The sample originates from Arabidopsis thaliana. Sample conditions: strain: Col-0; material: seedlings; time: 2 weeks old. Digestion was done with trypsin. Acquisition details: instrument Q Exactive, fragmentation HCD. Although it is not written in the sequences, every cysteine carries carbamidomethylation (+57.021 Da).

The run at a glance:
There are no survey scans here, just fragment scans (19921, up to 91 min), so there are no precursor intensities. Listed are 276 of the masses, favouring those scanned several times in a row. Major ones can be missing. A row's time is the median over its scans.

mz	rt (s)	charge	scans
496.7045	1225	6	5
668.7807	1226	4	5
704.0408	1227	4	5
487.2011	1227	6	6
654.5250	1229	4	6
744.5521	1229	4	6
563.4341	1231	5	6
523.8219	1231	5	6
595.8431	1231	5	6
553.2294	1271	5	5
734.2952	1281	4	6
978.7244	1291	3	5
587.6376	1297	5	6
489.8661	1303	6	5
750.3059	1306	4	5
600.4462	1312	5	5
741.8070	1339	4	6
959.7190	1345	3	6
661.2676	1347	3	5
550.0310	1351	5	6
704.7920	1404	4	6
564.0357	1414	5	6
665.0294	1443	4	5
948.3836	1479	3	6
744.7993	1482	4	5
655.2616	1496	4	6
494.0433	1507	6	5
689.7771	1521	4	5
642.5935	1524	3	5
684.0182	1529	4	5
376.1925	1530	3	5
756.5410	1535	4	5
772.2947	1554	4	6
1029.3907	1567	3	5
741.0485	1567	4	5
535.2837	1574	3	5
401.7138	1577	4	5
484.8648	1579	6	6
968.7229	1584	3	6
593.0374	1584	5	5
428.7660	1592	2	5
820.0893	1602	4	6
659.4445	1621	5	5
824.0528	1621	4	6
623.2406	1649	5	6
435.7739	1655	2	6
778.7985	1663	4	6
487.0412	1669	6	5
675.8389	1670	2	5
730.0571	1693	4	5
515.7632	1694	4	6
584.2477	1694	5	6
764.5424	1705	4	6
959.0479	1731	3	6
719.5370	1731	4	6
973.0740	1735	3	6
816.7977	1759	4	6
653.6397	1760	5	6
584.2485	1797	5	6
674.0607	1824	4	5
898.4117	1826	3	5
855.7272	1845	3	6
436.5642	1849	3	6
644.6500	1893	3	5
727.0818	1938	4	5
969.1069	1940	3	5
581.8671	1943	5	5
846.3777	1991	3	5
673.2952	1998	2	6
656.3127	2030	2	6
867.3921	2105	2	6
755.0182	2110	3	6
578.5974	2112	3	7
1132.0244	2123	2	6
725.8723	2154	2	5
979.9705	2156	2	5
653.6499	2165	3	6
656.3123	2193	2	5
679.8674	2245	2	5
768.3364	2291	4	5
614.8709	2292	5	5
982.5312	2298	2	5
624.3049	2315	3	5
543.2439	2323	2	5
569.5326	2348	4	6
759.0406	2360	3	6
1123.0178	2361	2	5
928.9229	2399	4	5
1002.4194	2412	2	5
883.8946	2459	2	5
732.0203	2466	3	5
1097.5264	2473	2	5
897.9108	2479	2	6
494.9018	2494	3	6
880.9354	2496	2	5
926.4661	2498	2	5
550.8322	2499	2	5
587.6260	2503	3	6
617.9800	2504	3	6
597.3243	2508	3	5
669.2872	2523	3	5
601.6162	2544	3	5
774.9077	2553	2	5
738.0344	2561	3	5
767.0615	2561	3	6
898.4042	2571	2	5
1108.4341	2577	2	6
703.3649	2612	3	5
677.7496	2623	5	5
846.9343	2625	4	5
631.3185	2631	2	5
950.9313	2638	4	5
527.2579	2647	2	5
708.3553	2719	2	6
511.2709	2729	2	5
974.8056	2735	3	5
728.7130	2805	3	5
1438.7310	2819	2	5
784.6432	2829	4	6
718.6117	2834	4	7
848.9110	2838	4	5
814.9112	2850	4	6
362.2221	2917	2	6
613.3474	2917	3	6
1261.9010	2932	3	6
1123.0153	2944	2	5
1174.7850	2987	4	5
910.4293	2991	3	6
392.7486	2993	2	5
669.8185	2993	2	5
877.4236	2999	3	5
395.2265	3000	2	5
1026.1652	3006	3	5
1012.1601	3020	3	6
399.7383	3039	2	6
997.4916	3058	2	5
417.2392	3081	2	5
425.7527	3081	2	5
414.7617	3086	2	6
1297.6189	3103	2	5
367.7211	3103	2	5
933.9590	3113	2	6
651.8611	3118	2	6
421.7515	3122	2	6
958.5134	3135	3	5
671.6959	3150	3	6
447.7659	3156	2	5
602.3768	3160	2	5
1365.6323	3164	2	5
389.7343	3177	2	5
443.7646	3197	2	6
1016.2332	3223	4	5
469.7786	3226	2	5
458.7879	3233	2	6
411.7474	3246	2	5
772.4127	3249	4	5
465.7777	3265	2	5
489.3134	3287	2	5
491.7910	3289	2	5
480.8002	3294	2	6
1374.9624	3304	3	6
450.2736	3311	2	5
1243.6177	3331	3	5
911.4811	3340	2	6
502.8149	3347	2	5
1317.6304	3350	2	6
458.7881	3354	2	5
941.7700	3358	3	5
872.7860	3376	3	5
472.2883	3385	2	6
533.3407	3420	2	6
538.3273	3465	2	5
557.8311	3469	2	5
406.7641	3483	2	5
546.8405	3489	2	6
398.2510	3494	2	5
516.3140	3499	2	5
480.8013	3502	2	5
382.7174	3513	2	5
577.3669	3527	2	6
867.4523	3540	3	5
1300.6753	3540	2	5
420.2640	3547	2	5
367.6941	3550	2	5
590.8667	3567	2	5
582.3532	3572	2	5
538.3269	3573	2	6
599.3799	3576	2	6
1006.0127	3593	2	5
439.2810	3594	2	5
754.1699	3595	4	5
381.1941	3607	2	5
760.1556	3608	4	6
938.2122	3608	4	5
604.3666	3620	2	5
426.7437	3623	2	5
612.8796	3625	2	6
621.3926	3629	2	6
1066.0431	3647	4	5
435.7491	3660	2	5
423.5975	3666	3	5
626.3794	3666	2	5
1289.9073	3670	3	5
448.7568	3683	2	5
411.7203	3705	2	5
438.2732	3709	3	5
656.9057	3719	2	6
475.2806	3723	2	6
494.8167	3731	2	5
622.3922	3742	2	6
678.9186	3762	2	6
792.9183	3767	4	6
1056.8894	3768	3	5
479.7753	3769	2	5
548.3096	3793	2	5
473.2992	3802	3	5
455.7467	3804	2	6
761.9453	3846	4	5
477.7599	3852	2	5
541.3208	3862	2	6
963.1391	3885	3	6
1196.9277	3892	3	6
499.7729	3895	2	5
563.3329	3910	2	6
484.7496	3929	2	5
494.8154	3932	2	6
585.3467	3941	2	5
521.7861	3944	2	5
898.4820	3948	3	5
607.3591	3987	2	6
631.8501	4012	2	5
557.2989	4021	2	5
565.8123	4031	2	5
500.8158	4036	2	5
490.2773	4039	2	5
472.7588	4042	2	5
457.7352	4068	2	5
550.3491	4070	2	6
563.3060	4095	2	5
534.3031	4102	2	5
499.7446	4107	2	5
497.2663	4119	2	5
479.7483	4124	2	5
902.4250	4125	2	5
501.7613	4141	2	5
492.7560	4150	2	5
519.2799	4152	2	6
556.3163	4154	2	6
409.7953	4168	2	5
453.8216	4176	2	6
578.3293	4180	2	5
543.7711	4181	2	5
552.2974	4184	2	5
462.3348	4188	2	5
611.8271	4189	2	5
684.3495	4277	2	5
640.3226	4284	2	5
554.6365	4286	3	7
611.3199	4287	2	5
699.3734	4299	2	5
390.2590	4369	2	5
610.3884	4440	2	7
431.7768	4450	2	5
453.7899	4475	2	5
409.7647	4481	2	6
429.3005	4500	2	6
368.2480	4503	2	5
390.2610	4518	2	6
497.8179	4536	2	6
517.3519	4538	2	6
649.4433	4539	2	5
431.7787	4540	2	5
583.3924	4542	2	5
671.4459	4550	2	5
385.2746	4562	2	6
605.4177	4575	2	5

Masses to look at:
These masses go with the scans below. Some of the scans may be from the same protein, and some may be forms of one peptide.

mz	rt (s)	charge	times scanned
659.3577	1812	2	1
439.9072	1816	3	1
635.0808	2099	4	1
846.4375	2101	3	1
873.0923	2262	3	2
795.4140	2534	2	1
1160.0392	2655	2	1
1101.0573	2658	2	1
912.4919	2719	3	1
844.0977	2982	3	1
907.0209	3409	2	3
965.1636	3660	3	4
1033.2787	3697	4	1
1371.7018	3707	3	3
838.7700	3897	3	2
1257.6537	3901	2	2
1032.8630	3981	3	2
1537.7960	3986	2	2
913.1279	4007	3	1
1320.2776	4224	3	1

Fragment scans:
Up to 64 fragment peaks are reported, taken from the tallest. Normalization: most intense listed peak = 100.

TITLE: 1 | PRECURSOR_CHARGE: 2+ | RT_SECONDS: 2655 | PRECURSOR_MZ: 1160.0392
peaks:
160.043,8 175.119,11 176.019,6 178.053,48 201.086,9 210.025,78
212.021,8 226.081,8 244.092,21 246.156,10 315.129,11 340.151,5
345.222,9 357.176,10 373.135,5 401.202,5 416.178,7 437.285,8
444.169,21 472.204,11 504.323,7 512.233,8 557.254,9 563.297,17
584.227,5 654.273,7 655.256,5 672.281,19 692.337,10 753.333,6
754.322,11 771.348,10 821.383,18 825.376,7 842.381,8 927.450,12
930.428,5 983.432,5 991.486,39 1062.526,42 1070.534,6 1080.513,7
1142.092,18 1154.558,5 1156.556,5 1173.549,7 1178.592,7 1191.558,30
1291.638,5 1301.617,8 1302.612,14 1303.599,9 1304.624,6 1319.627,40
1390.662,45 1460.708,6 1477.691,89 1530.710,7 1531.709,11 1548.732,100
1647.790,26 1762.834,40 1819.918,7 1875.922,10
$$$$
Fragment ions: 175.119 [y1], 246.156 [y2], 345.222 [y3], 563.297 [y5], 692.337 [y6], 821.383 [y7], 991.486 [y9], 1062.526 [y10], 1191.558 [y11], 1319.627 [y12], 1390.662 [y13], 1477.691 [y14], 1548.732 [y15], 1647.790 [y16], 1762.834 [y17], 1875.922 [y18], 201.086 [b2], 315.129 [b3], 444.169 [b4], 557.254 [b5], 672.281 [b6], 771.348 [b7], 842.381 [b8], 1173.549 [y11-H2O], 1301.617 [y12-H2O], 1302.612 [y12-NH3], 1530.710 [y15-H2O], 1531.709 [y15-NH3], 654.273 [b6-H2O], 655.256 [b6-NH3], 753.333 [b7-H2O], 754.322 [b7-NH3], 825.376 [b8-NH3], 983.432 [b10-NH3], 416.178 [a4], 226.081 [internal-EN-H2O], 244.092 [internal-EN], 357.176 [internal-NEL], 373.135 [internal-ENE], 472.204 [internal-NELD]
Assignment: AENELDVASAQEAGLEESMVAR
P(correct): 99%
Also possible: n/a
From: Delta-1-pyrroline-5-carboxylate synthase A (P5CSA, P54887)

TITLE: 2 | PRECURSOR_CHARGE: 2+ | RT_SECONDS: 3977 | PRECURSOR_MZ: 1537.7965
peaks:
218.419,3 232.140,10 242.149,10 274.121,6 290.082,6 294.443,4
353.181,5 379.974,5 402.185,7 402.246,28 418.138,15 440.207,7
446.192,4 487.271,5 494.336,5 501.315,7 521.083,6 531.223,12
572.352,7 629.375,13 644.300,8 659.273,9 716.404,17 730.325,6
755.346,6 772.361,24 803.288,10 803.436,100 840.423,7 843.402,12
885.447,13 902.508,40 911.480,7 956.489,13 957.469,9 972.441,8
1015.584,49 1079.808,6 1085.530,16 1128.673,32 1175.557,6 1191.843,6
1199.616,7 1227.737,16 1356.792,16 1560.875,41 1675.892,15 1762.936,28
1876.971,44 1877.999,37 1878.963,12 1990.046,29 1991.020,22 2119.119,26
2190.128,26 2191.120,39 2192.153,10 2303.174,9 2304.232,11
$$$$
Fragment ions: 232.140 [y2], 402.246 [y4], 501.315 [y5], 572.352 [y6], 629.375 [y7], 716.404 [y8], 803.436 [y9], 902.508 [y10], 1015.584 [y11], 1128.673 [y12], 1227.737 [y13], 1356.792 [y14], 1560.875 [y16], 1675.892 [y17], 1762.936 [y18], 1876.971 [y19], 1990.046 [y20], 2119.119 [y21], 2190.128 [y22], 242.149 [b3], 644.300 [b6], 772.361 [b7], 885.447 [b8], 956.489 [b9], 1085.530 [b10], 755.346 [b7-NH3], 274.121 [internal-LC], 290.082 [internal-CE], 418.138 [internal-CEQ], 531.223 [internal-LCEQ], 2191.120 [y22 isotope]
Assignment: LGALCEQLAELNSDGFEVILVSSGAVGLGR
P(correct): 50%
Also possible: LGAICEQLAELNSDGFEVILVSSGAVGLGR [50%]
From: Delta-1-pyrroline-5-carboxylate synthase A (P5CSA, P54887) (or a close relative)

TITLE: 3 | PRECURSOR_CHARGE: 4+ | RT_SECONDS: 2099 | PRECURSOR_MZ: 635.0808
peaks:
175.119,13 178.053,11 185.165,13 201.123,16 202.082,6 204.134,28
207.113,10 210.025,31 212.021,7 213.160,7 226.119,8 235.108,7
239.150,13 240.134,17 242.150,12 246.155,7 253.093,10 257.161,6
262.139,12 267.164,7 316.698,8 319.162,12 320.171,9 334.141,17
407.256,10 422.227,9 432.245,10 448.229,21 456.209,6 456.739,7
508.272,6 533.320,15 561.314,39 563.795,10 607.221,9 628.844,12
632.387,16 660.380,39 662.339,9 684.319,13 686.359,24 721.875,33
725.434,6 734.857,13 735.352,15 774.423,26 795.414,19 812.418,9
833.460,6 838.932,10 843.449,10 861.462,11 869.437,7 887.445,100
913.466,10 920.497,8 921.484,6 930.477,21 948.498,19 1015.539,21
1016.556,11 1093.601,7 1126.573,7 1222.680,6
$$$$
Fragment ions: 204.134 [y2], 319.162 [y3], 432.245 [y4], 662.339 [y6], 887.445 [y8], 1015.539 [y9], 508.272 [y9++], 628.844 [y11++], 686.359 [y12++], 721.875 [y13++], 795.414 [y14++], 838.932 [y15++], 320.171 [b2], 448.229 [b3], 561.314 [b4], 660.380 [b5], 774.423 [b6], 861.462 [b7], 948.498 [b8], 869.437 [y8-H2O], 1126.573 [y10-NH3], 563.795 [y10-NH3++], 843.449 [b7-H2O], 422.227 [b7-H2O++], 930.477 [b8-H2O], 533.320 [a4], 632.387 [a5], 833.460 [a7], 920.497 [a8], 185.165 [internal-LV-CO], 202.082 [internal-NS], 207.113 [internal-SF-CO], 213.160 [internal-LV], 226.119 [internal-PQ], 235.108 [internal-SF], 242.150 [internal-QL], 257.161 [internal-QK], 334.141 [internal-FAD], 456.209 [internal-PQTE], 684.319 [internal-PQTELD]
Assignment: YRQLVNSSFADLQKPQTELDGK
P(correct): 99%
Also possible: n/a
From: Delta-1-pyrroline-5-carboxylate synthase A (P5CSA, P54887)

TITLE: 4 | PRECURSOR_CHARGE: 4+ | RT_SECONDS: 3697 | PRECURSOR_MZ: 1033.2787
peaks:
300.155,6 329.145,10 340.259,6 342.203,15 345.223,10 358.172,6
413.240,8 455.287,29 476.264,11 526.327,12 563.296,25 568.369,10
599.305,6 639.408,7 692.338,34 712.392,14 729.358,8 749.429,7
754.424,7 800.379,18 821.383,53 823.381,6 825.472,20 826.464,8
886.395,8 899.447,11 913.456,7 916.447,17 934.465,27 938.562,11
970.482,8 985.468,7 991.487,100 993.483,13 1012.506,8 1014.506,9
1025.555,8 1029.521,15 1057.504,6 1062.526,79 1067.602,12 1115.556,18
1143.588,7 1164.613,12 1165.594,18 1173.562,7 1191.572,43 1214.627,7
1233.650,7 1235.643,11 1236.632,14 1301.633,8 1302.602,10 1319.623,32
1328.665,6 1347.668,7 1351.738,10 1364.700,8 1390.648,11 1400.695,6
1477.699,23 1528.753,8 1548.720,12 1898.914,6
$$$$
Fragment ions: 345.223 [y3], 1301.633 [y37+++], 340.259 [b3], 455.287 [b4], 568.369 [b5], 639.408 [b6], 754.424 [b7], 825.472 [b8], 938.562 [b9], 1067.602 [b10], 1351.738 [b13], 1233.650 [b23++], 1235.643 [b12-NH3]
Assignment: ILLDIADALEANVTTIKAENELDVASAQEAGLEESM(+15.99)VAR via the M+1 peak
P(correct): 85%
Also possible: n/a
From: Delta-1-pyrroline-5-carboxylate synthase A (P5CSA, P54887)

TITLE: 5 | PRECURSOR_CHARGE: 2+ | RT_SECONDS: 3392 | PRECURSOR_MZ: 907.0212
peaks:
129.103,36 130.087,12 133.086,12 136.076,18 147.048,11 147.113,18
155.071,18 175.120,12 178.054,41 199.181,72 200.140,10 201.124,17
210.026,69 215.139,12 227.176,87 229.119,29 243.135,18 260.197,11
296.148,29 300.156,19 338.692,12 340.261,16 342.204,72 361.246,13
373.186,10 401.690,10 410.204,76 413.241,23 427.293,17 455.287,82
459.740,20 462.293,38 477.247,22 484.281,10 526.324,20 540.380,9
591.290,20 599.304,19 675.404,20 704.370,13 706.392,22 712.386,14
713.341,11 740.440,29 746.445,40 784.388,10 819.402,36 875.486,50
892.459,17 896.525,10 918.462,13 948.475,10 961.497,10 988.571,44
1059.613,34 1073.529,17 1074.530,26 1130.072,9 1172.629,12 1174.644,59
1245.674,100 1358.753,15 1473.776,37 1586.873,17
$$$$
Fragment ions: 147.113 [y1], 260.197 [y2], 361.246 [y3], 462.293 [y4], 675.404 [y6], 746.445 [y7], 875.486 [y8], 988.571 [y9], 1059.613 [y10], 1174.644 [y11], 1245.674 [y12], 1358.753 [y13], 1473.776 [y14], 1586.873 [y15], 227.176 [b2], 340.261 [b3], 455.287 [b4], 129.103 [y1-H2O], 130.087 [y1-NH3], 199.181 [a2], 427.293 [a4], 201.124 [internal-VT], 215.139 [internal-TI], 229.119 [internal-LD], 243.135 [internal-LE], 300.156 [internal-DIA], 342.204 [internal-LLD], 413.241 [internal-LDIA]
Assignment: ILLDIADALEANVTTIK
P(correct): 99%
Also possible: n/a
From: Delta-1-pyrroline-5-carboxylate synthase A (P5CSA, P54887)

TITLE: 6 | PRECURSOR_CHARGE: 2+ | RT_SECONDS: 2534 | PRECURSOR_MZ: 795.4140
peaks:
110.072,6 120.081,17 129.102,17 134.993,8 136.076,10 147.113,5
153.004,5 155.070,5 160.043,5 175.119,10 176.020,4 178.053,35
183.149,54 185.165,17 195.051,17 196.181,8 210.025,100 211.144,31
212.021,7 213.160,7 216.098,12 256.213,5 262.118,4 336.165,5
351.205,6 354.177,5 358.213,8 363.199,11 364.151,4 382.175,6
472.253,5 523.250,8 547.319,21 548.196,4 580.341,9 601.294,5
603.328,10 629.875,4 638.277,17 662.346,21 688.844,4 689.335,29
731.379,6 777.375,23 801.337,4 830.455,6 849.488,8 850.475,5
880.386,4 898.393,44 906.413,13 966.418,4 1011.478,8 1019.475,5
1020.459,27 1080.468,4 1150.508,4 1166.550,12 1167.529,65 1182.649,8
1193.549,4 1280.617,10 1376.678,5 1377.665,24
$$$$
Fragment ions: 175.119 [y1], 363.199 [y3], 547.319 [y5], 662.346 [y6], 777.375 [y7], 906.413 [y8], 1020.459 [y9], 1167.529 [y10], 1280.617 [y11], 1377.665 [y12], 689.335 [y12++], 213.160 [b2], 1150.508 [y10-NH3], 185.165 [a2], 358.213 [internal-PIF], 472.253 [internal-PIFN], 601.294 [internal-PIFNE], 120.081 [imm F]
Assignment: VIPIFNEN(+0.98)DAISTR
P(correct): 99%
Also possible: n/a
From: Delta-1-pyrroline-5-carboxylate synthase A (P5CSA, P54887)

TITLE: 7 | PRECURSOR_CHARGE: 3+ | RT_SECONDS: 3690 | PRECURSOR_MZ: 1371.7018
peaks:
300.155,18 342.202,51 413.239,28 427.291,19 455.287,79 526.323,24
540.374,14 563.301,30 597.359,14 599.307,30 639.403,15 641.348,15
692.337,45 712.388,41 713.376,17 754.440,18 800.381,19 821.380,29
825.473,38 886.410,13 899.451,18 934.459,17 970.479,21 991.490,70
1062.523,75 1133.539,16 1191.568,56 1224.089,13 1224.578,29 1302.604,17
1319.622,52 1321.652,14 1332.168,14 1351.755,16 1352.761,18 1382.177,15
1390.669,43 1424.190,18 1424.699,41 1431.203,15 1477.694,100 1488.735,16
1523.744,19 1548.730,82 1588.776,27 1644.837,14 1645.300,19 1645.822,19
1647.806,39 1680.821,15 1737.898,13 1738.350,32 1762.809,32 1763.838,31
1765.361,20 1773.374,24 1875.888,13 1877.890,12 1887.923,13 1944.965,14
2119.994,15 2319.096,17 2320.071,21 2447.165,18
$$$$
Against scan 1, the neutral mass is about 1794.02 Da heavier. Recurring here: that scan's y11, y12, y13, y14, y15, y16, y17 and y18.
Fragment ions: 563.301 [y5], 692.337 [y6], 821.380 [y7], 934.459 [y8], 991.490 [y9], 1062.523 [y10], 1191.568 [y11], 1319.622 [y12], 1390.669 [y13], 1477.694 [y14], 1548.730 [y15], 1647.806 [y16], 1762.809 [y17], 1875.888 [y18], 2319.096 [y22], 2447.165 [y23], 1224.089 [y23++], 1431.203 [y27++], 1523.744 [y29++], 1644.837 [y31++], 1773.374 [y34++], 455.287 [b4], 639.403 [b6], 754.440 [b7], 825.473 [b8], 1351.755 [b13], 1302.604 [y12-NH3], 427.291 [a4], 300.155 [internal-DIA], 342.202 [internal-LLD], 413.239 [internal-LDIA], 1352.761 [b13 isotope]
Assignment: ILLDIADALEANVTTIKAENELDVASAQEAGLEESMVAR
P(correct): 98%
Also possible: n/a
From: Delta-1-pyrroline-5-carboxylate synthase A (P5CSA, P54887)

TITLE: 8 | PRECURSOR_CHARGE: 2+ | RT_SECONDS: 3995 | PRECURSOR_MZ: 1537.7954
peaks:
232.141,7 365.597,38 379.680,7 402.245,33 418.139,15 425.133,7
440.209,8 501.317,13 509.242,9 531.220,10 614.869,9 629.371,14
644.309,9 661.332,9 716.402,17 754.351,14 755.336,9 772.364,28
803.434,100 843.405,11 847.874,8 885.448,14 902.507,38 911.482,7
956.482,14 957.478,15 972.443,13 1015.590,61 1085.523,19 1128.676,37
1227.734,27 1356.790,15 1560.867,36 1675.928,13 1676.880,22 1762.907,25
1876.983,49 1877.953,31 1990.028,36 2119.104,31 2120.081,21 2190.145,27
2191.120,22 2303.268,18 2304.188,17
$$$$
Fragment ions: 232.141 [y2], 402.245 [y4], 501.317 [y5], 629.371 [y7], 716.402 [y8], 803.434 [y9], 902.507 [y10], 1015.590 [y11], 1128.676 [y12], 1227.734 [y13], 1356.790 [y14], 1560.867 [y16], 1675.928 [y17], 1762.907 [y18], 1876.983 [y19], 1990.028 [y20], 2119.104 [y21], 2190.145 [y22], 2303.268 [y23], 644.309 [b6], 772.364 [b7], 885.448 [b8], 956.482 [b9], 1085.523 [b10], 754.351 [b7-H2O], 755.336 [b7-NH3], 418.139 [internal-CEQ], 531.220 [internal-LCEQ], 957.478 [b9 isotope]
Assignment: LGALCEQLAELNSDGFEVILVSSGAVGLGR
P(correct): 50%
Also possible: LGAICEQLAELNSDGFEVILVSSGAVGLGR [50%]
From: Delta-1-pyrroline-5-carboxylate synthase A (P5CSA, P54887) (or a close relative)

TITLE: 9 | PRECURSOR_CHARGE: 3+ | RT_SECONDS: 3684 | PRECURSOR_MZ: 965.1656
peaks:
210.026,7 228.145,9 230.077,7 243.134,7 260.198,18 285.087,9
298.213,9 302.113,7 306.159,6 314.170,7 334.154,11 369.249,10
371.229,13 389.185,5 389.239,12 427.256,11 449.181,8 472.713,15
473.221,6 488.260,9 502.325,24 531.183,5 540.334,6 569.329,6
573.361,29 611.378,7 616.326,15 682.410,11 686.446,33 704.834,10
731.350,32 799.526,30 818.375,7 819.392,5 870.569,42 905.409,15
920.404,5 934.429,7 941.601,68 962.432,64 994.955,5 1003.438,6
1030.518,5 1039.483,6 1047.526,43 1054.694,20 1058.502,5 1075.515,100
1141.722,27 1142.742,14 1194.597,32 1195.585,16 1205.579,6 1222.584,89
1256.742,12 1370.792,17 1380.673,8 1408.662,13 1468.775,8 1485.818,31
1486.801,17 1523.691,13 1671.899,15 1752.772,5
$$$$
Fragment ions: 260.198 [y2], 389.239 [y3], 502.325 [y4], 573.361 [y5], 686.446 [y6], 799.526 [y7], 870.569 [y8], 941.601 [y9], 1054.694 [y10], 1141.722 [y11], 1256.742 [y12], 1370.792 [y13], 1485.818 [y14], 1671.899 [y15], 228.145 [b2], 488.260 [b4], 616.326 [b5], 731.350 [b6], 818.375 [b7], 905.409 [b8], 962.432 [b9], 1075.515 [b10], 1222.584 [b11], 1408.662 [b12], 704.834 [b12++], 1523.691 [b13], 1752.772 [b15], 920.404 [b16++], 371.229 [y3-H2O], 1468.775 [y14-NH3], 1194.597 [y22-H2O++], 472.713 [b9-H2O++], 1058.502 [b10-NH3], 1047.526 [a10], 1380.673 [a12], 230.077 [internal-DN], 243.134 [internal-LE], 298.213 [internal-ALL], 302.113 [internal-WD], 306.159 [internal-FW-CO], 314.170 [internal-ALE], 334.154 [internal-FW], 369.249 [internal-LAAL], 389.185 [internal-PYQ], 427.256 [internal-LALE], 449.181 [internal-FWD], 531.183 [internal-WDND]
Assignment: RAPYQDSSGIFWDNDSLAALLALELK
P(correct): 99%
Also possible: n/a
From: Delta-1-pyrroline-5-carboxylate synthase A (P5CSA, P54887)

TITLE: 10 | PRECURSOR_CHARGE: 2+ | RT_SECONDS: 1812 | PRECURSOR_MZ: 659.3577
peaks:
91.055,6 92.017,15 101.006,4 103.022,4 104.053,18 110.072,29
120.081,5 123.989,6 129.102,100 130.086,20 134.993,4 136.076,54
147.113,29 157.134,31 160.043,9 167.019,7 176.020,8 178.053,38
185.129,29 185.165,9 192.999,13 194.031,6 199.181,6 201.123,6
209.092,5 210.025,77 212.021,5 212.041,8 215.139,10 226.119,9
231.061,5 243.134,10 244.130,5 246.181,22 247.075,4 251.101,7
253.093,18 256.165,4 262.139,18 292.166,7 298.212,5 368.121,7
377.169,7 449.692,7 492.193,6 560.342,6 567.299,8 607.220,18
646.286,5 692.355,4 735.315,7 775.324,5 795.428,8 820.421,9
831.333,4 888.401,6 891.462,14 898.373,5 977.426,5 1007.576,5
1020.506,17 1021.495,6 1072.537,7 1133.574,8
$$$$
Fragment ions: 147.113 [y1], 246.181 [y2], 560.342 [y5], 820.421 [y7], 891.462 [y8], 1020.506 [y9], 1133.574 [y10], 567.299 [y10++], 185.129 [b2], 298.212 [b3], 1072.537 [b10], 129.102 [y1-H2O], 130.086 [y1-NH3], 157.134 [a2], 104.053 [imm M]
Assignment: ALIEAMEKADVK
P(correct): 99%
Also possible: n/a
From: Large ribosomal subunit protein eL14y (RPL14B, Q9T043)

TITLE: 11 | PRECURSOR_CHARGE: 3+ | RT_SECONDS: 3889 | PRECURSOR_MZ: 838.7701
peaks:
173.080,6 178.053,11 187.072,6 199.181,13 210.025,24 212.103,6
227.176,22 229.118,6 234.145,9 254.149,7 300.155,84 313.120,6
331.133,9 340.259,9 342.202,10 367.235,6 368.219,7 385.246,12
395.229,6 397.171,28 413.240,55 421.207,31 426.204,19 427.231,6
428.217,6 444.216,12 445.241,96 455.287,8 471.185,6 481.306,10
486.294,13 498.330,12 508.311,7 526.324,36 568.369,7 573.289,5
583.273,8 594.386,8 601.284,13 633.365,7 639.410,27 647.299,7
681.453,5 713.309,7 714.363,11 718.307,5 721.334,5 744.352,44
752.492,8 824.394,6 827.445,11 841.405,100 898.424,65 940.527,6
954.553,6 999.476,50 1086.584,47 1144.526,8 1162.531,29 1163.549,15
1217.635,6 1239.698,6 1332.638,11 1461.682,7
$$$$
Fragment ions: 234.145 [y2], 445.241 [y4], 647.299 [y6], 744.352 [y7], 841.405 [y8], 421.207 [y8++], 898.424 [y9], 999.476 [y10], 1162.531 [y11], 1332.638 [y13], 1461.682 [y14], 187.072 [b2], 300.155 [b3], 413.240 [b4], 526.324 [b5], 639.410 [b6], 752.492 [b7], 954.553 [b9], 1239.698 [b12], 427.231 [y4-H2O], 428.217 [y4-NH3], 1144.526 [y11-H2O], 395.229 [b4-H2O], 508.311 [b5-H2O], 385.246 [a4], 498.330 [a5], 199.181 [internal-LL-CO], 212.103 [internal-PN], 227.176 [internal-LL], 229.118 [internal-DL], 340.259 [internal-LLI], 342.202 [internal-DLL], 397.171 [internal-PPSD], 455.287 [internal-DLLI]
Assignment: ADLLILLSDVEGLYTGPPSDPNSK
P(correct): 99%
Also possible: n/a
From: Delta-1-pyrroline-5-carboxylate synthase A (P5CSA, P54887)

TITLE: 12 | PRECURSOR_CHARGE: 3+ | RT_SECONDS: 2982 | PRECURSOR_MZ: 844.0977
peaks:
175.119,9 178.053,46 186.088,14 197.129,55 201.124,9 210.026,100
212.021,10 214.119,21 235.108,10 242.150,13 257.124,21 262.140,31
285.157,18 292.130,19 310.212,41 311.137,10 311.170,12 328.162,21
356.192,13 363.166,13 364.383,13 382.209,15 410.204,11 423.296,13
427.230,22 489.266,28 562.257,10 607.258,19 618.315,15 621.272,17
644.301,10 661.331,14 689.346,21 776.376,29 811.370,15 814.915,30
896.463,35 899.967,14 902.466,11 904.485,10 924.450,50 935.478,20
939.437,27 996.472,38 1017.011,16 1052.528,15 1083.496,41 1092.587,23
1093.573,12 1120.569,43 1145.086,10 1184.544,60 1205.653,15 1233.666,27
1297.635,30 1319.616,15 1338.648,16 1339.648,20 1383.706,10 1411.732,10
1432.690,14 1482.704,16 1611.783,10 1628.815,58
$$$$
Fragment ions: none made
Assignment: none found

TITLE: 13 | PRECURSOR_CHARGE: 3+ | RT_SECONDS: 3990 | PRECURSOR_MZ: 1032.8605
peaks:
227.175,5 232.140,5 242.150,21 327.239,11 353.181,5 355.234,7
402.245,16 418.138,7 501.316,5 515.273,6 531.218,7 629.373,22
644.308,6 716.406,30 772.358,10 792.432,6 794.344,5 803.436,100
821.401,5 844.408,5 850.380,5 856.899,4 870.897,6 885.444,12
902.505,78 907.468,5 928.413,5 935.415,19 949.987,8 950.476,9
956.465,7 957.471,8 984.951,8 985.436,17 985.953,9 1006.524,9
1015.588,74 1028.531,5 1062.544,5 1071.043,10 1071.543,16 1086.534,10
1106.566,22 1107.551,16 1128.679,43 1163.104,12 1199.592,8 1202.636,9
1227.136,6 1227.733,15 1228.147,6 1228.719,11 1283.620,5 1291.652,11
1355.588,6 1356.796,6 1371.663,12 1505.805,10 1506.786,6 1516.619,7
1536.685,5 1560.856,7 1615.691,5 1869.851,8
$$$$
Fragment ions: 232.140 [y2], 402.245 [y4], 501.316 [y5], 629.373 [y7], 716.406 [y8], 803.436 [y9], 902.505 [y10], 1015.588 [y11], 1128.679 [y12], 1227.733 [y13], 1356.796 [y14], 1560.856 [y16], 949.987 [y19++], 1006.524 [y20++], 1071.043 [y21++], 1106.566 [y22++], 1163.104 [y23++], 1227.136 [y24++], 1291.652 [y25++], 1371.663 [y26++], 242.150 [b3], 355.234 [b4], 515.273 [b5], 644.308 [b6], 772.358 [b7], 885.444 [b8], 1536.685 [b14], 1869.851 [b17], 1062.544 [y21-NH3++], 327.239 [a4], 227.175 [internal-IL], 418.138 [internal-CEQ], 1071.543 [y21++ isotope]
Assignment: LGALCEQLAELNSDGFEVILVSSGAVGLGR + a sodium ion in place of a proton (+21.982 Da) (site open)
P(correct): 85%
Also possible: n/a
From: Delta-1-pyrroline-5-carboxylate synthase A (P5CSA, P54887) (or a close relative)

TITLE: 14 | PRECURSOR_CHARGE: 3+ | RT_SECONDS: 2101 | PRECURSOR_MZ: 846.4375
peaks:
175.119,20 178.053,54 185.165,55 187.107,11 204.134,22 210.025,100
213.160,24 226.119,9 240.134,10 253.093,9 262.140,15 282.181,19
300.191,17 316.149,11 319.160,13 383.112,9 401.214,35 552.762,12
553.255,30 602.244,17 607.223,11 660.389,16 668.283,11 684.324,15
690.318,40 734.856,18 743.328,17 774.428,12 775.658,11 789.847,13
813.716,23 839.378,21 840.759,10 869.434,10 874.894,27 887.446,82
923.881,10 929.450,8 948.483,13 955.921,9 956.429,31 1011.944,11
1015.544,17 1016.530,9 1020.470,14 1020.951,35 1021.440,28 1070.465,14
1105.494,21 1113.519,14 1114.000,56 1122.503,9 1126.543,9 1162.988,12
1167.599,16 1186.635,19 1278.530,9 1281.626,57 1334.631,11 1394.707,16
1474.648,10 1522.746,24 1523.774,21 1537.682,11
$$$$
The same neutral mass as scan 3, at another charge and at about the same time. Recurring here: that scan's b5, b6, b8, y2, y3, y8 and y9.
Fragment ions: 204.134 [y2], 319.160 [y3], 887.446 [y8], 1015.544 [y9], 660.389 [b5], 774.428 [b6], 948.483 [b8], 1281.626 [b11], 1394.707 [b12], 1522.746 [b13], 1167.599 [b20++], 187.107 [y2-NH3], 869.434 [y8-H2O], 840.759 [precursor-NH3+++], 684.324 [internal-PQTELD]
Assignment: YRQLVNSSFADLQKPQTELDGK
P(correct): 90%
Also possible: n/a
From: Delta-1-pyrroline-5-carboxylate synthase A (P5CSA, P54887)

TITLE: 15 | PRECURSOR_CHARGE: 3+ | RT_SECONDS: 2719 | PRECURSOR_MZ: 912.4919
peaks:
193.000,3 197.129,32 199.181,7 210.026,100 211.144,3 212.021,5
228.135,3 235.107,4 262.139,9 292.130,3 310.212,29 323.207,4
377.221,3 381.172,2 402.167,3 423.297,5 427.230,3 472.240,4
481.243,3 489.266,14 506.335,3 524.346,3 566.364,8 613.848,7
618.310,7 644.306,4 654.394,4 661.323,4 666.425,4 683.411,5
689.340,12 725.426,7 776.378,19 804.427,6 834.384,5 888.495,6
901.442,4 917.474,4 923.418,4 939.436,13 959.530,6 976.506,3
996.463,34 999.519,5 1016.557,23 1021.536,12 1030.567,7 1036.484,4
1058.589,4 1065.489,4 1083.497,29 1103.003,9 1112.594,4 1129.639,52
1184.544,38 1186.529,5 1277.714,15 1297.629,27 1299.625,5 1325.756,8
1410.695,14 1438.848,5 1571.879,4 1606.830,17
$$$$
Fragment ions: 262.139 [y2], 489.266 [y4], 618.310 [y5], 689.340 [y6], 776.378 [y7], 939.436 [y8], 996.463 [y9], 1083.497 [y10], 1184.544 [y11], 1297.629 [y12], 1410.695 [y13], 1606.830 [y15], 654.394 [b7], 725.426 [b8], 888.495 [b9], 959.530 [b10], 1016.557 [b11], 1129.639 [b12], 613.848 [b13++], 1325.756 [b14], 1438.848 [b15], 472.240 [y4-NH3], 1065.489 [y10-H2O], 211.144 [b2-NH3], 999.519 [b11-NH3], 1112.594 [b12-NH3], 197.129 [internal-PV], 228.135 [internal-NI], 235.107 [internal-AY], 292.130 [internal-YAG], 310.212 [internal-IPV], 423.297 [internal-IPVI], 524.346 [internal-PVIIT]
Assignment: VKAAVNAAYAGIPVIITSGYSAENIDK
P(correct): 99%
Also possible: n/a
From: Delta-1-pyrroline-5-carboxylate synthase A (P5CSA, P54887)

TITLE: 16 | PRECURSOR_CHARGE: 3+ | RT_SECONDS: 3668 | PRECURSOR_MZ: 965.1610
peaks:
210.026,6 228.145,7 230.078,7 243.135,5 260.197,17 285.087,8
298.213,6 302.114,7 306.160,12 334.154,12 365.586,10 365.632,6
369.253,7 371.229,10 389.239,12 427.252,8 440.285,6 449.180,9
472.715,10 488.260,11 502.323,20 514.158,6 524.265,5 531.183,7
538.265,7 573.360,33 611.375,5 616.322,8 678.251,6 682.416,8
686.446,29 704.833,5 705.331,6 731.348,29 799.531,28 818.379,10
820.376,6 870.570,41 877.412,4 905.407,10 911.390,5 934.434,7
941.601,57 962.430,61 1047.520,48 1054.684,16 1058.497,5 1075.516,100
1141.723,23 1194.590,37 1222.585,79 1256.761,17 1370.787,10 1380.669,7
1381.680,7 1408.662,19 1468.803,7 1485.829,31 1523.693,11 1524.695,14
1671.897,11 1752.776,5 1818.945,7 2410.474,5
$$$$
Same precursor as scan 9 and at about the same time. The peaks in common include that scan's y8, y9, y10, y11, y12, y13, y14 and y15.
Fragment ions: 260.197 [y2], 389.239 [y3], 502.323 [y4], 573.360 [y5], 686.446 [y6], 799.531 [y7], 870.570 [y8], 941.601 [y9], 1054.684 [y10], 1141.723 [y11], 1256.761 [y12], 1370.787 [y13], 1485.829 [y14], 1671.897 [y15], 1818.945 [y16], 228.145 [b2], 488.260 [b4], 616.322 [b5], 731.348 [b6], 818.379 [b7], 905.407 [b8], 962.430 [b9], 1075.516 [b10], 538.265 [b10++], 1222.585 [b11], 1408.662 [b12], 704.833 [b12++], 1523.693 [b13], 1752.776 [b15], 371.229 [y3-H2O], 1468.803 [y14-NH3], 472.715 [b9-H2O++], 1058.497 [b10-NH3], 911.390 [b16-H2O++], 877.412 [a8], 934.434 [a9], 1047.520 [a10], 1194.590 [a11], 1380.669 [a12], 230.078 [internal-DN], 243.135 [internal-LE], 298.213 [internal-ALL], 302.114 [internal-WD], 306.160 [internal-FW-CO], 334.154 [internal-FW], 427.252 [internal-LALE], 449.180 [internal-FWD], 531.183 [internal-WDND], 705.331 [b12++ isotope], 1381.680 [a12 isotope], 1524.695 [b13 isotope]
Assignment: RAPYQDSSGIFWDNDSLAALLALELK
P(correct): 99%
Also possible: n/a
From: Delta-1-pyrroline-5-carboxylate synthase A (P5CSA, P54887)

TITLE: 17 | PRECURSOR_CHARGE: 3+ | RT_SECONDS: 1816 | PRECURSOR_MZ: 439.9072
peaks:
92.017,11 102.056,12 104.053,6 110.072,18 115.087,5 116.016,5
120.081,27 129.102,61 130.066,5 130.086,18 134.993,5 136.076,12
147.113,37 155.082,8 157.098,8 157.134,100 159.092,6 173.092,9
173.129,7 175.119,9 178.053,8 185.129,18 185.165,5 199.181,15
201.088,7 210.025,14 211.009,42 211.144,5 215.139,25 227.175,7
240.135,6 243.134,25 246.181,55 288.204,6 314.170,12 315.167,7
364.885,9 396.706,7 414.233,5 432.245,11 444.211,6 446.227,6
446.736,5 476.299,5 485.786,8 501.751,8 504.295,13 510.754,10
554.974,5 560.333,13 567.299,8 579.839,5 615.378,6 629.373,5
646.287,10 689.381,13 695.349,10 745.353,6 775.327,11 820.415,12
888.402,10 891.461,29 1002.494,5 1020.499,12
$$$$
Same neutral mass as scan 10, at another charge and at about the same time. Shared peaks include that scan's b2, y1, y2, y5, y7, y8, y9 and y10++.
Fragment ions: 147.113 [y1], 246.181 [y2], 432.245 [y4], 560.333 [y5], 689.381 [y6], 820.415 [y7], 891.461 [y8], 446.227 [y8++], 1020.499 [y9], 510.754 [y9++], 567.299 [y10++], 185.129 [b2], 129.102 [y1-H2O], 130.086 [y1-NH3], 414.233 [y4-H2O], 1002.494 [y9-H2O], 501.751 [y9-H2O++], 157.134 [a2], 173.092 [internal-EA-CO], 199.181 [internal-LI-CO], 201.088 [internal-EA], 215.139 [internal-IE-CO], 227.175 [internal-LI], 243.134 [internal-IE], 314.170 [internal-IEA], 315.167 [internal-KAD], 444.211 [internal-EKAD], 102.056 [imm E], 104.053 [imm M]
Assignment: ALIEAMEKADVK
P(correct): 99%
Also possible: n/a
From: Large ribosomal subunit protein eL14y (RPL14B, Q9T043)

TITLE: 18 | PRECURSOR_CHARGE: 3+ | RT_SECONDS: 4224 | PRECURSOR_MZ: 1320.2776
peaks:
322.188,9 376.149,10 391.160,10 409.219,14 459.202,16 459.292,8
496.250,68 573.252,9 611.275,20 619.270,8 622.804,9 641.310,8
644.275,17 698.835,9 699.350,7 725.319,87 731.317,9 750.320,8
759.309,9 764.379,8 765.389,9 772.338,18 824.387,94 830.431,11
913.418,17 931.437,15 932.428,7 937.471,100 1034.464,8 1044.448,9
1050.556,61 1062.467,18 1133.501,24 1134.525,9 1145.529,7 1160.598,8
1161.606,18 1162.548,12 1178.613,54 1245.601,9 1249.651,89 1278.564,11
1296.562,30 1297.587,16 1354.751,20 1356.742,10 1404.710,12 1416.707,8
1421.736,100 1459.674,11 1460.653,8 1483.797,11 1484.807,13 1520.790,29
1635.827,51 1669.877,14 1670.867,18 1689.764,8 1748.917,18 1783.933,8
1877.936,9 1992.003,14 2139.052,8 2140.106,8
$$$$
Fragment ions: 322.188 [y2], 409.219 [y3], 496.250 [y4], 611.275 [y5], 725.319 [y6], 824.387 [y7], 937.471 [y8], 1050.556 [y9], 1178.613 [y10], 1249.651 [y11], 1421.736 [y13], 1520.790 [y14], 1635.827 [y15], 1748.917 [y16], 1992.003 [y18], 2139.052 [y19], 459.202 [b5], 644.275 [b7], 731.317 [b8], 931.437 [b10], 1062.467 [b11], 1133.501 [b12], 1296.562 [b13], 1160.598 [y10-H2O], 1404.710 [y13-NH3], 913.418 [b10-H2O], 1044.448 [b11-H2O], 1278.564 [b13-H2O], 391.160 [internal-FDQ]
Assignment: ACAGVGQSSLMAYYETMFDQLDVTAAQLLVNDSSFR
P(correct): 99%
Also possible: n/a
From: Delta-1-pyrroline-5-carboxylate synthase A (P5CSA, P54887)

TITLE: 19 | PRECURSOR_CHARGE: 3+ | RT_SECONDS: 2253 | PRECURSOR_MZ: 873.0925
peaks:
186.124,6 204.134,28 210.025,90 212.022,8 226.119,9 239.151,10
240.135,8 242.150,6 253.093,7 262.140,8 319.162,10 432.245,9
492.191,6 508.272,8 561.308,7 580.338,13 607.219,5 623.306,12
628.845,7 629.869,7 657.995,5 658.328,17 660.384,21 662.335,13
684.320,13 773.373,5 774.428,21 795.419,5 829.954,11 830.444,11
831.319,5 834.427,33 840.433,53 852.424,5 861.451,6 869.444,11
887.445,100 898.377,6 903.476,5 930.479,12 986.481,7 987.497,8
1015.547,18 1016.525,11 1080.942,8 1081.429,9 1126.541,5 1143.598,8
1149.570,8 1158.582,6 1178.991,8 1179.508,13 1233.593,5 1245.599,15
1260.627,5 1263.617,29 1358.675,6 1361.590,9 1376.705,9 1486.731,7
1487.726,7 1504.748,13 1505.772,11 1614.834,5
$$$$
Against scan 3, this peptide measures about 79.96 Da heavier. Recurring here: scan 3's y3, y4, y6, y8, y9, y9++, y11++ and y14++.
Fragment ions: 204.134 [y2], 319.162 [y3], 432.245 [y4], 662.335 [y6], 887.445 [y8], 1015.547 [y9], 508.272 [y9++], 1143.598 [y10], 628.845 [y11++], 795.419 [y14++], 1149.570 [y20++], 561.308 [b4], 660.384 [b5], 774.428 [b6], 861.451 [b7], 1361.590 [b11], 186.124 [y2-H2O], 773.373 [y7-NH3], 869.444 [y8-H2O], 930.479 [b8-H3PO4], 1263.617 [b11-H3PO4], 1376.705 [b12-H3PO4], 1504.748 [b13-H3PO4], 1158.582 [b20-H3PO4++], 840.433 [precursor-H3PO4+++], 226.119 [internal-PQ], 242.150 [internal-QL], 684.320 [internal-PQTELD]
Assignment: YRQLVNSS(+79.97)FADLQKPQTELDGK
P(correct): 90%
Also possible: YRQLVNS(+79.97)SFADLQKPQTELDGK [10%]
From: Delta-1-pyrroline-5-carboxylate synthase A (P5CSA, P54887)

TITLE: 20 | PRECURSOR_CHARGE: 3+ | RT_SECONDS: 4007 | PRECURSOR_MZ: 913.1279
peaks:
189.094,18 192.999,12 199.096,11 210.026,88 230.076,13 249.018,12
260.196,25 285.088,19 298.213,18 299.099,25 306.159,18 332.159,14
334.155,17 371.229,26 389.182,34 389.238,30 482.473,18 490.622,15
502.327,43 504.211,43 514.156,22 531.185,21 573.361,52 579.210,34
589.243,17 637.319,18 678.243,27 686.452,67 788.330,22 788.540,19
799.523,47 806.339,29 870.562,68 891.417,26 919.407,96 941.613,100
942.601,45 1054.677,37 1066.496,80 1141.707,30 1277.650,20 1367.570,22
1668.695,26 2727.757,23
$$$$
Relative to scan 16, the neutral mass is about 156.10 Da lighter. The peaks in common include that scan's y4, y5, y6, y7, y8, y9, y10 and y11. Shifted by that mass: scan 16's b4 to 332.159 (b3 here), b9 to 806.339 (b8 here), b10 to 919.407 (b9 here), b11 to 1066.496 (b10 here), b13 to 1367.570 (b12 here).
Fragment ions: 260.196 [y2], 389.238 [y3], 502.327 [y4], 573.361 [y5], 686.452 [y6], 799.523 [y7], 870.562 [y8], 941.613 [y9], 1054.677 [y10], 1141.707 [y11], 332.159 [b3], 806.339 [b8], 919.407 [b9], 1066.496 [b10], 1367.570 [b12], 371.229 [y3-H2O], 788.330 [b8-H2O], 891.417 [a9], 230.076 [internal-DN], 298.213 [internal-ALL], 306.159 [internal-FW-CO], 334.155 [internal-FW], 389.182 [internal-PYQ], 531.185 [internal-WDND]
Assignment: APYQDSSGIFWDNDSLAALLALELK
P(correct): 99%
Also possible: n/a
From: Delta-1-pyrroline-5-carboxylate synthase A (P5CSA, P54887)

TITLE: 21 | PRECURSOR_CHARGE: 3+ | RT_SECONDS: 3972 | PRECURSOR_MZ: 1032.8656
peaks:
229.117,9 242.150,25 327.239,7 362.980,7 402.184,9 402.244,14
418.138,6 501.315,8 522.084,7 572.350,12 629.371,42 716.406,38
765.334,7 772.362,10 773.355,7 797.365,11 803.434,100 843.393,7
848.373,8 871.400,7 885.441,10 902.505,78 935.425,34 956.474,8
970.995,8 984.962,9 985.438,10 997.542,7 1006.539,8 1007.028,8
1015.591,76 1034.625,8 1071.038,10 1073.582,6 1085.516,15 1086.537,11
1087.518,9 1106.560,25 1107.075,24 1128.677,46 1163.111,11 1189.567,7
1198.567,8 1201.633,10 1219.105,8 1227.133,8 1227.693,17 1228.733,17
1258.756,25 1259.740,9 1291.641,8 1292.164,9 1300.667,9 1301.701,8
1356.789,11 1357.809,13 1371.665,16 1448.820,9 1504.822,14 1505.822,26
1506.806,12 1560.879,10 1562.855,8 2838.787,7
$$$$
Same precursor as scan 13 and at about the same time. The peaks in common include scan 13's y16, y20++, y21++, y22++, y23++, y24++, y25++ and y26++.
Fragment ions: 402.244 [y4], 501.315 [y5], 572.350 [y6], 629.371 [y7], 716.406 [y8], 803.434 [y9], 902.505 [y10], 1015.591 [y11], 1128.677 [y12], 1356.789 [y14], 1560.879 [y16], 1006.539 [y20++], 1071.038 [y21++], 1106.560 [y22++], 1163.111 [y23++], 1227.133 [y24++], 1291.641 [y25++], 1371.665 [y26++], 242.150 [b3], 772.362 [b7], 885.441 [b8], 956.474 [b9], 1085.516 [b10], 229.117 [internal-EV], 418.138 [internal-CEQ]
Assignment: LGALCEQLAELNSDGFEVILVSSGAVGLGR, carrying a sodium ion in place of a proton (+21.982 Da) at an undetermined site
P(correct): 85%
Also possible: n/a
From: Delta-1-pyrroline-5-carboxylate synthase A (P5CSA, P54887) (or a close relative)

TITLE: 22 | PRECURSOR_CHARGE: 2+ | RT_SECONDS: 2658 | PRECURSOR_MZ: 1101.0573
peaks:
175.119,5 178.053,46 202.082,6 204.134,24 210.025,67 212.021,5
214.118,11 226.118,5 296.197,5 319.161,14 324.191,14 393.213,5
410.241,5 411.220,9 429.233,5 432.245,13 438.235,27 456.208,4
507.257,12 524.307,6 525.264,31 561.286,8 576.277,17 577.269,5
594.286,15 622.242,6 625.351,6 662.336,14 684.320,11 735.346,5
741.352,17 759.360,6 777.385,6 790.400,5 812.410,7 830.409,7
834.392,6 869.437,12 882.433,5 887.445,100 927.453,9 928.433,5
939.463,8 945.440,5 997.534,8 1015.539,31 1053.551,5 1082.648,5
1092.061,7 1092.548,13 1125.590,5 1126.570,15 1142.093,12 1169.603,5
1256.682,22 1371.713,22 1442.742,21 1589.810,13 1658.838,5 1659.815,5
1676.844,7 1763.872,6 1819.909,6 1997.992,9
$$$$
Against scan 14, the neutral mass is about 336.19 Da lighter. Shared peaks include scan 14's y2, y3, y8 and y9. Moved by the same mass: scan 14's b5 to 324.191 (b3 here), b6 to 438.235 (b4 here), b11 to 945.440 (b9 here).
Fragment ions: 204.134 [y2], 319.161 [y3], 432.245 [y4], 561.286 [y5], 662.336 [y6], 790.400 [y7], 887.445 [y8], 1015.539 [y9], 1256.682 [y11], 1371.713 [y12], 1442.742 [y13], 1589.810 [y14], 1676.844 [y15], 1763.872 [y16], 882.433 [y16++], 939.463 [y17++], 324.191 [b3], 438.235 [b4], 525.264 [b5], 759.360 [b7], 830.409 [b8], 945.440 [b9], 1997.992 [b18], 869.437 [y8-H2O], 997.534 [y9-H2O], 1125.590 [y10-H2O], 1126.570 [y10-NH3], 1658.838 [y15-H2O], 1659.815 [y15-NH3], 507.257 [b5-H2O], 594.286 [b6-H2O], 741.352 [b7-H2O], 296.197 [a3], 410.241 [a4], 1092.061 [precursor-H2O++], 1092.548 [precursor-NH3++], 202.082 [internal-NS], 214.118 [internal-VN], 226.118 [internal-PQ], 456.208 [internal-PQTE], 684.320 [internal-PQTELD]
Assignment: (-17.03)-QLVNSSFADLQKPQTELDGK
P(correct): 99%
Also possible: n/a
From: Delta-1-pyrroline-5-carboxylate synthase A (P5CSA, P54887)

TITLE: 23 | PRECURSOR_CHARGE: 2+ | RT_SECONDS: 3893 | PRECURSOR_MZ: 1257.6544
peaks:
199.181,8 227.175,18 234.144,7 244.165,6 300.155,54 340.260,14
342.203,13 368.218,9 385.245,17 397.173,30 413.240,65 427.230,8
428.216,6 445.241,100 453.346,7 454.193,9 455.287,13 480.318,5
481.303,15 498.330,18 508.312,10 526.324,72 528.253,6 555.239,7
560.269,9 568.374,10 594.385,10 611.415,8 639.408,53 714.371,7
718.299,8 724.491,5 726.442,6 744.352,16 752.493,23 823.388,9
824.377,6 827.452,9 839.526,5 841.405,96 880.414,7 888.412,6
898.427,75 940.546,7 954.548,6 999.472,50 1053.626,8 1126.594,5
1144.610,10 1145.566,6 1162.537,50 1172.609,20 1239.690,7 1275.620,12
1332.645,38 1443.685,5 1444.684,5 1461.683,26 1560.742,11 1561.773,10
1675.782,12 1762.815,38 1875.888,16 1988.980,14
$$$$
The same neutral mass as scan 11, in a different charge state and at about the same time. Recurring here: scan 11's y4, y7, y8, y9, y10, y11, y13 and y14.
Fragment ions: 234.144 [y2], 445.241 [y4], 560.269 [y5], 744.352 [y7], 841.405 [y8], 898.427 [y9], 999.472 [y10], 1162.537 [y11], 1275.620 [y12], 1332.645 [y13], 1461.683 [y14], 1560.742 [y15], 1675.782 [y16], 1762.815 [y17], 1875.888 [y18], 1988.980 [y19], 300.155 [b3], 413.240 [b4], 526.324 [b5], 639.408 [b6], 752.493 [b7], 839.526 [b8], 954.548 [b9], 1053.626 [b10], 1239.690 [b12], 427.230 [y4-H2O], 428.216 [y4-NH3], 823.388 [y8-H2O], 824.377 [y8-NH3], 880.414 [y9-H2O], 1443.685 [y14-H2O], 508.312 [b5-H2O], 385.245 [a4], 498.330 [a5], 611.415 [a6], 199.181 [internal-LL-CO], 227.175 [internal-LL], 340.260 [internal-LLI], 342.203 [internal-DLL], 397.173 [internal-PPSD], 453.346 [internal-LLIL], 455.287 [internal-DLLI], 1444.684 [y14-H2O isotope]
Assignment: ADLLILLSDVEGLYTGPPSDPNSK
P(correct): 99%
Also possible: n/a
From: Delta-1-pyrroline-5-carboxylate synthase A (P5CSA, P54887)

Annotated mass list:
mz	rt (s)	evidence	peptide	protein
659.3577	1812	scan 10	ALIEAMEKADVK	RPL14B
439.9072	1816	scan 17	ALIEAMEKADVK	RPL14B
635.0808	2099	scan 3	YRQLVNSSFADLQKPQTELDGK	P5CSA
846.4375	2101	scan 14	YRQLVNSSFADLQKPQTELDGK	P5CSA
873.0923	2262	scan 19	YRQLVNSS(+79.97)FADLQKPQTELDGK (site uncertain)	P5CSA
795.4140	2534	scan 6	VIPIFNEN(+0.98)DAISTR	P5CSA
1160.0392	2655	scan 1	AENELDVASAQEAGLEESMVAR	P5CSA
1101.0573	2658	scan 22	(-17.03)-QLVNSSFADLQKPQTELDGK	P5CSA
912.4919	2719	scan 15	VKAAVNAAYAGIPVIITSGYSAENIDK	P5CSA
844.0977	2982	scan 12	unlabelled	-
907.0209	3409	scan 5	ILLDIADALEANVTTIK	P5CSA
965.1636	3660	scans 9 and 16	RAPYQDSSGIFWDNDSLAALLALELK	P5CSA
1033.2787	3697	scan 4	ILLDIADALEANVTTIKAENELDVASAQEAGLEESM(+15.99)VAR via the M+1 peak	P5CSA
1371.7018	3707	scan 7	ILLDIADALEANVTTIKAENELDVASAQEAGLEESMVAR	P5CSA
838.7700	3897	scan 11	ADLLILLSDVEGLYTGPPSDPNSK	P5CSA
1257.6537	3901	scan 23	ADLLILLSDVEGLYTGPPSDPNSK	P5CSA
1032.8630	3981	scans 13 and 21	LGALCEQLAELNSDGFEVILVSSGAVGLGR with a sodium ion in place of a proton (+21.982 Da); the site is not settled	P5CSA (or a close relative)
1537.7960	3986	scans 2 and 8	LGALCEQLAELNSDGFEVILVSSGAVGLGR (I or L uncertain)	P5CSA (or a close relative)
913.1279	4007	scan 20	APYQDSSGIFWDNDSLAALLALELK	P5CSA
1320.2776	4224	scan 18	ACAGVGQSSLMAYYETMFDQLDVTAAQLLVNDSSFR	P5CSA

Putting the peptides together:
- Scans 1, 2, 3, 4, 5, 6, 7, 8, 9, 11, 13, 14, 15, 16, 18, 19, 20, 21, 22 and 23: 12 peptides of Delta-1-pyrroline-5-carboxylate synthase A (P5CSA, P54887). These scans cover residues 38-67, 72-129, 149-212, 243-269 and 320-358 of its 717 residues. 1 of the peptides could also come from a close relative.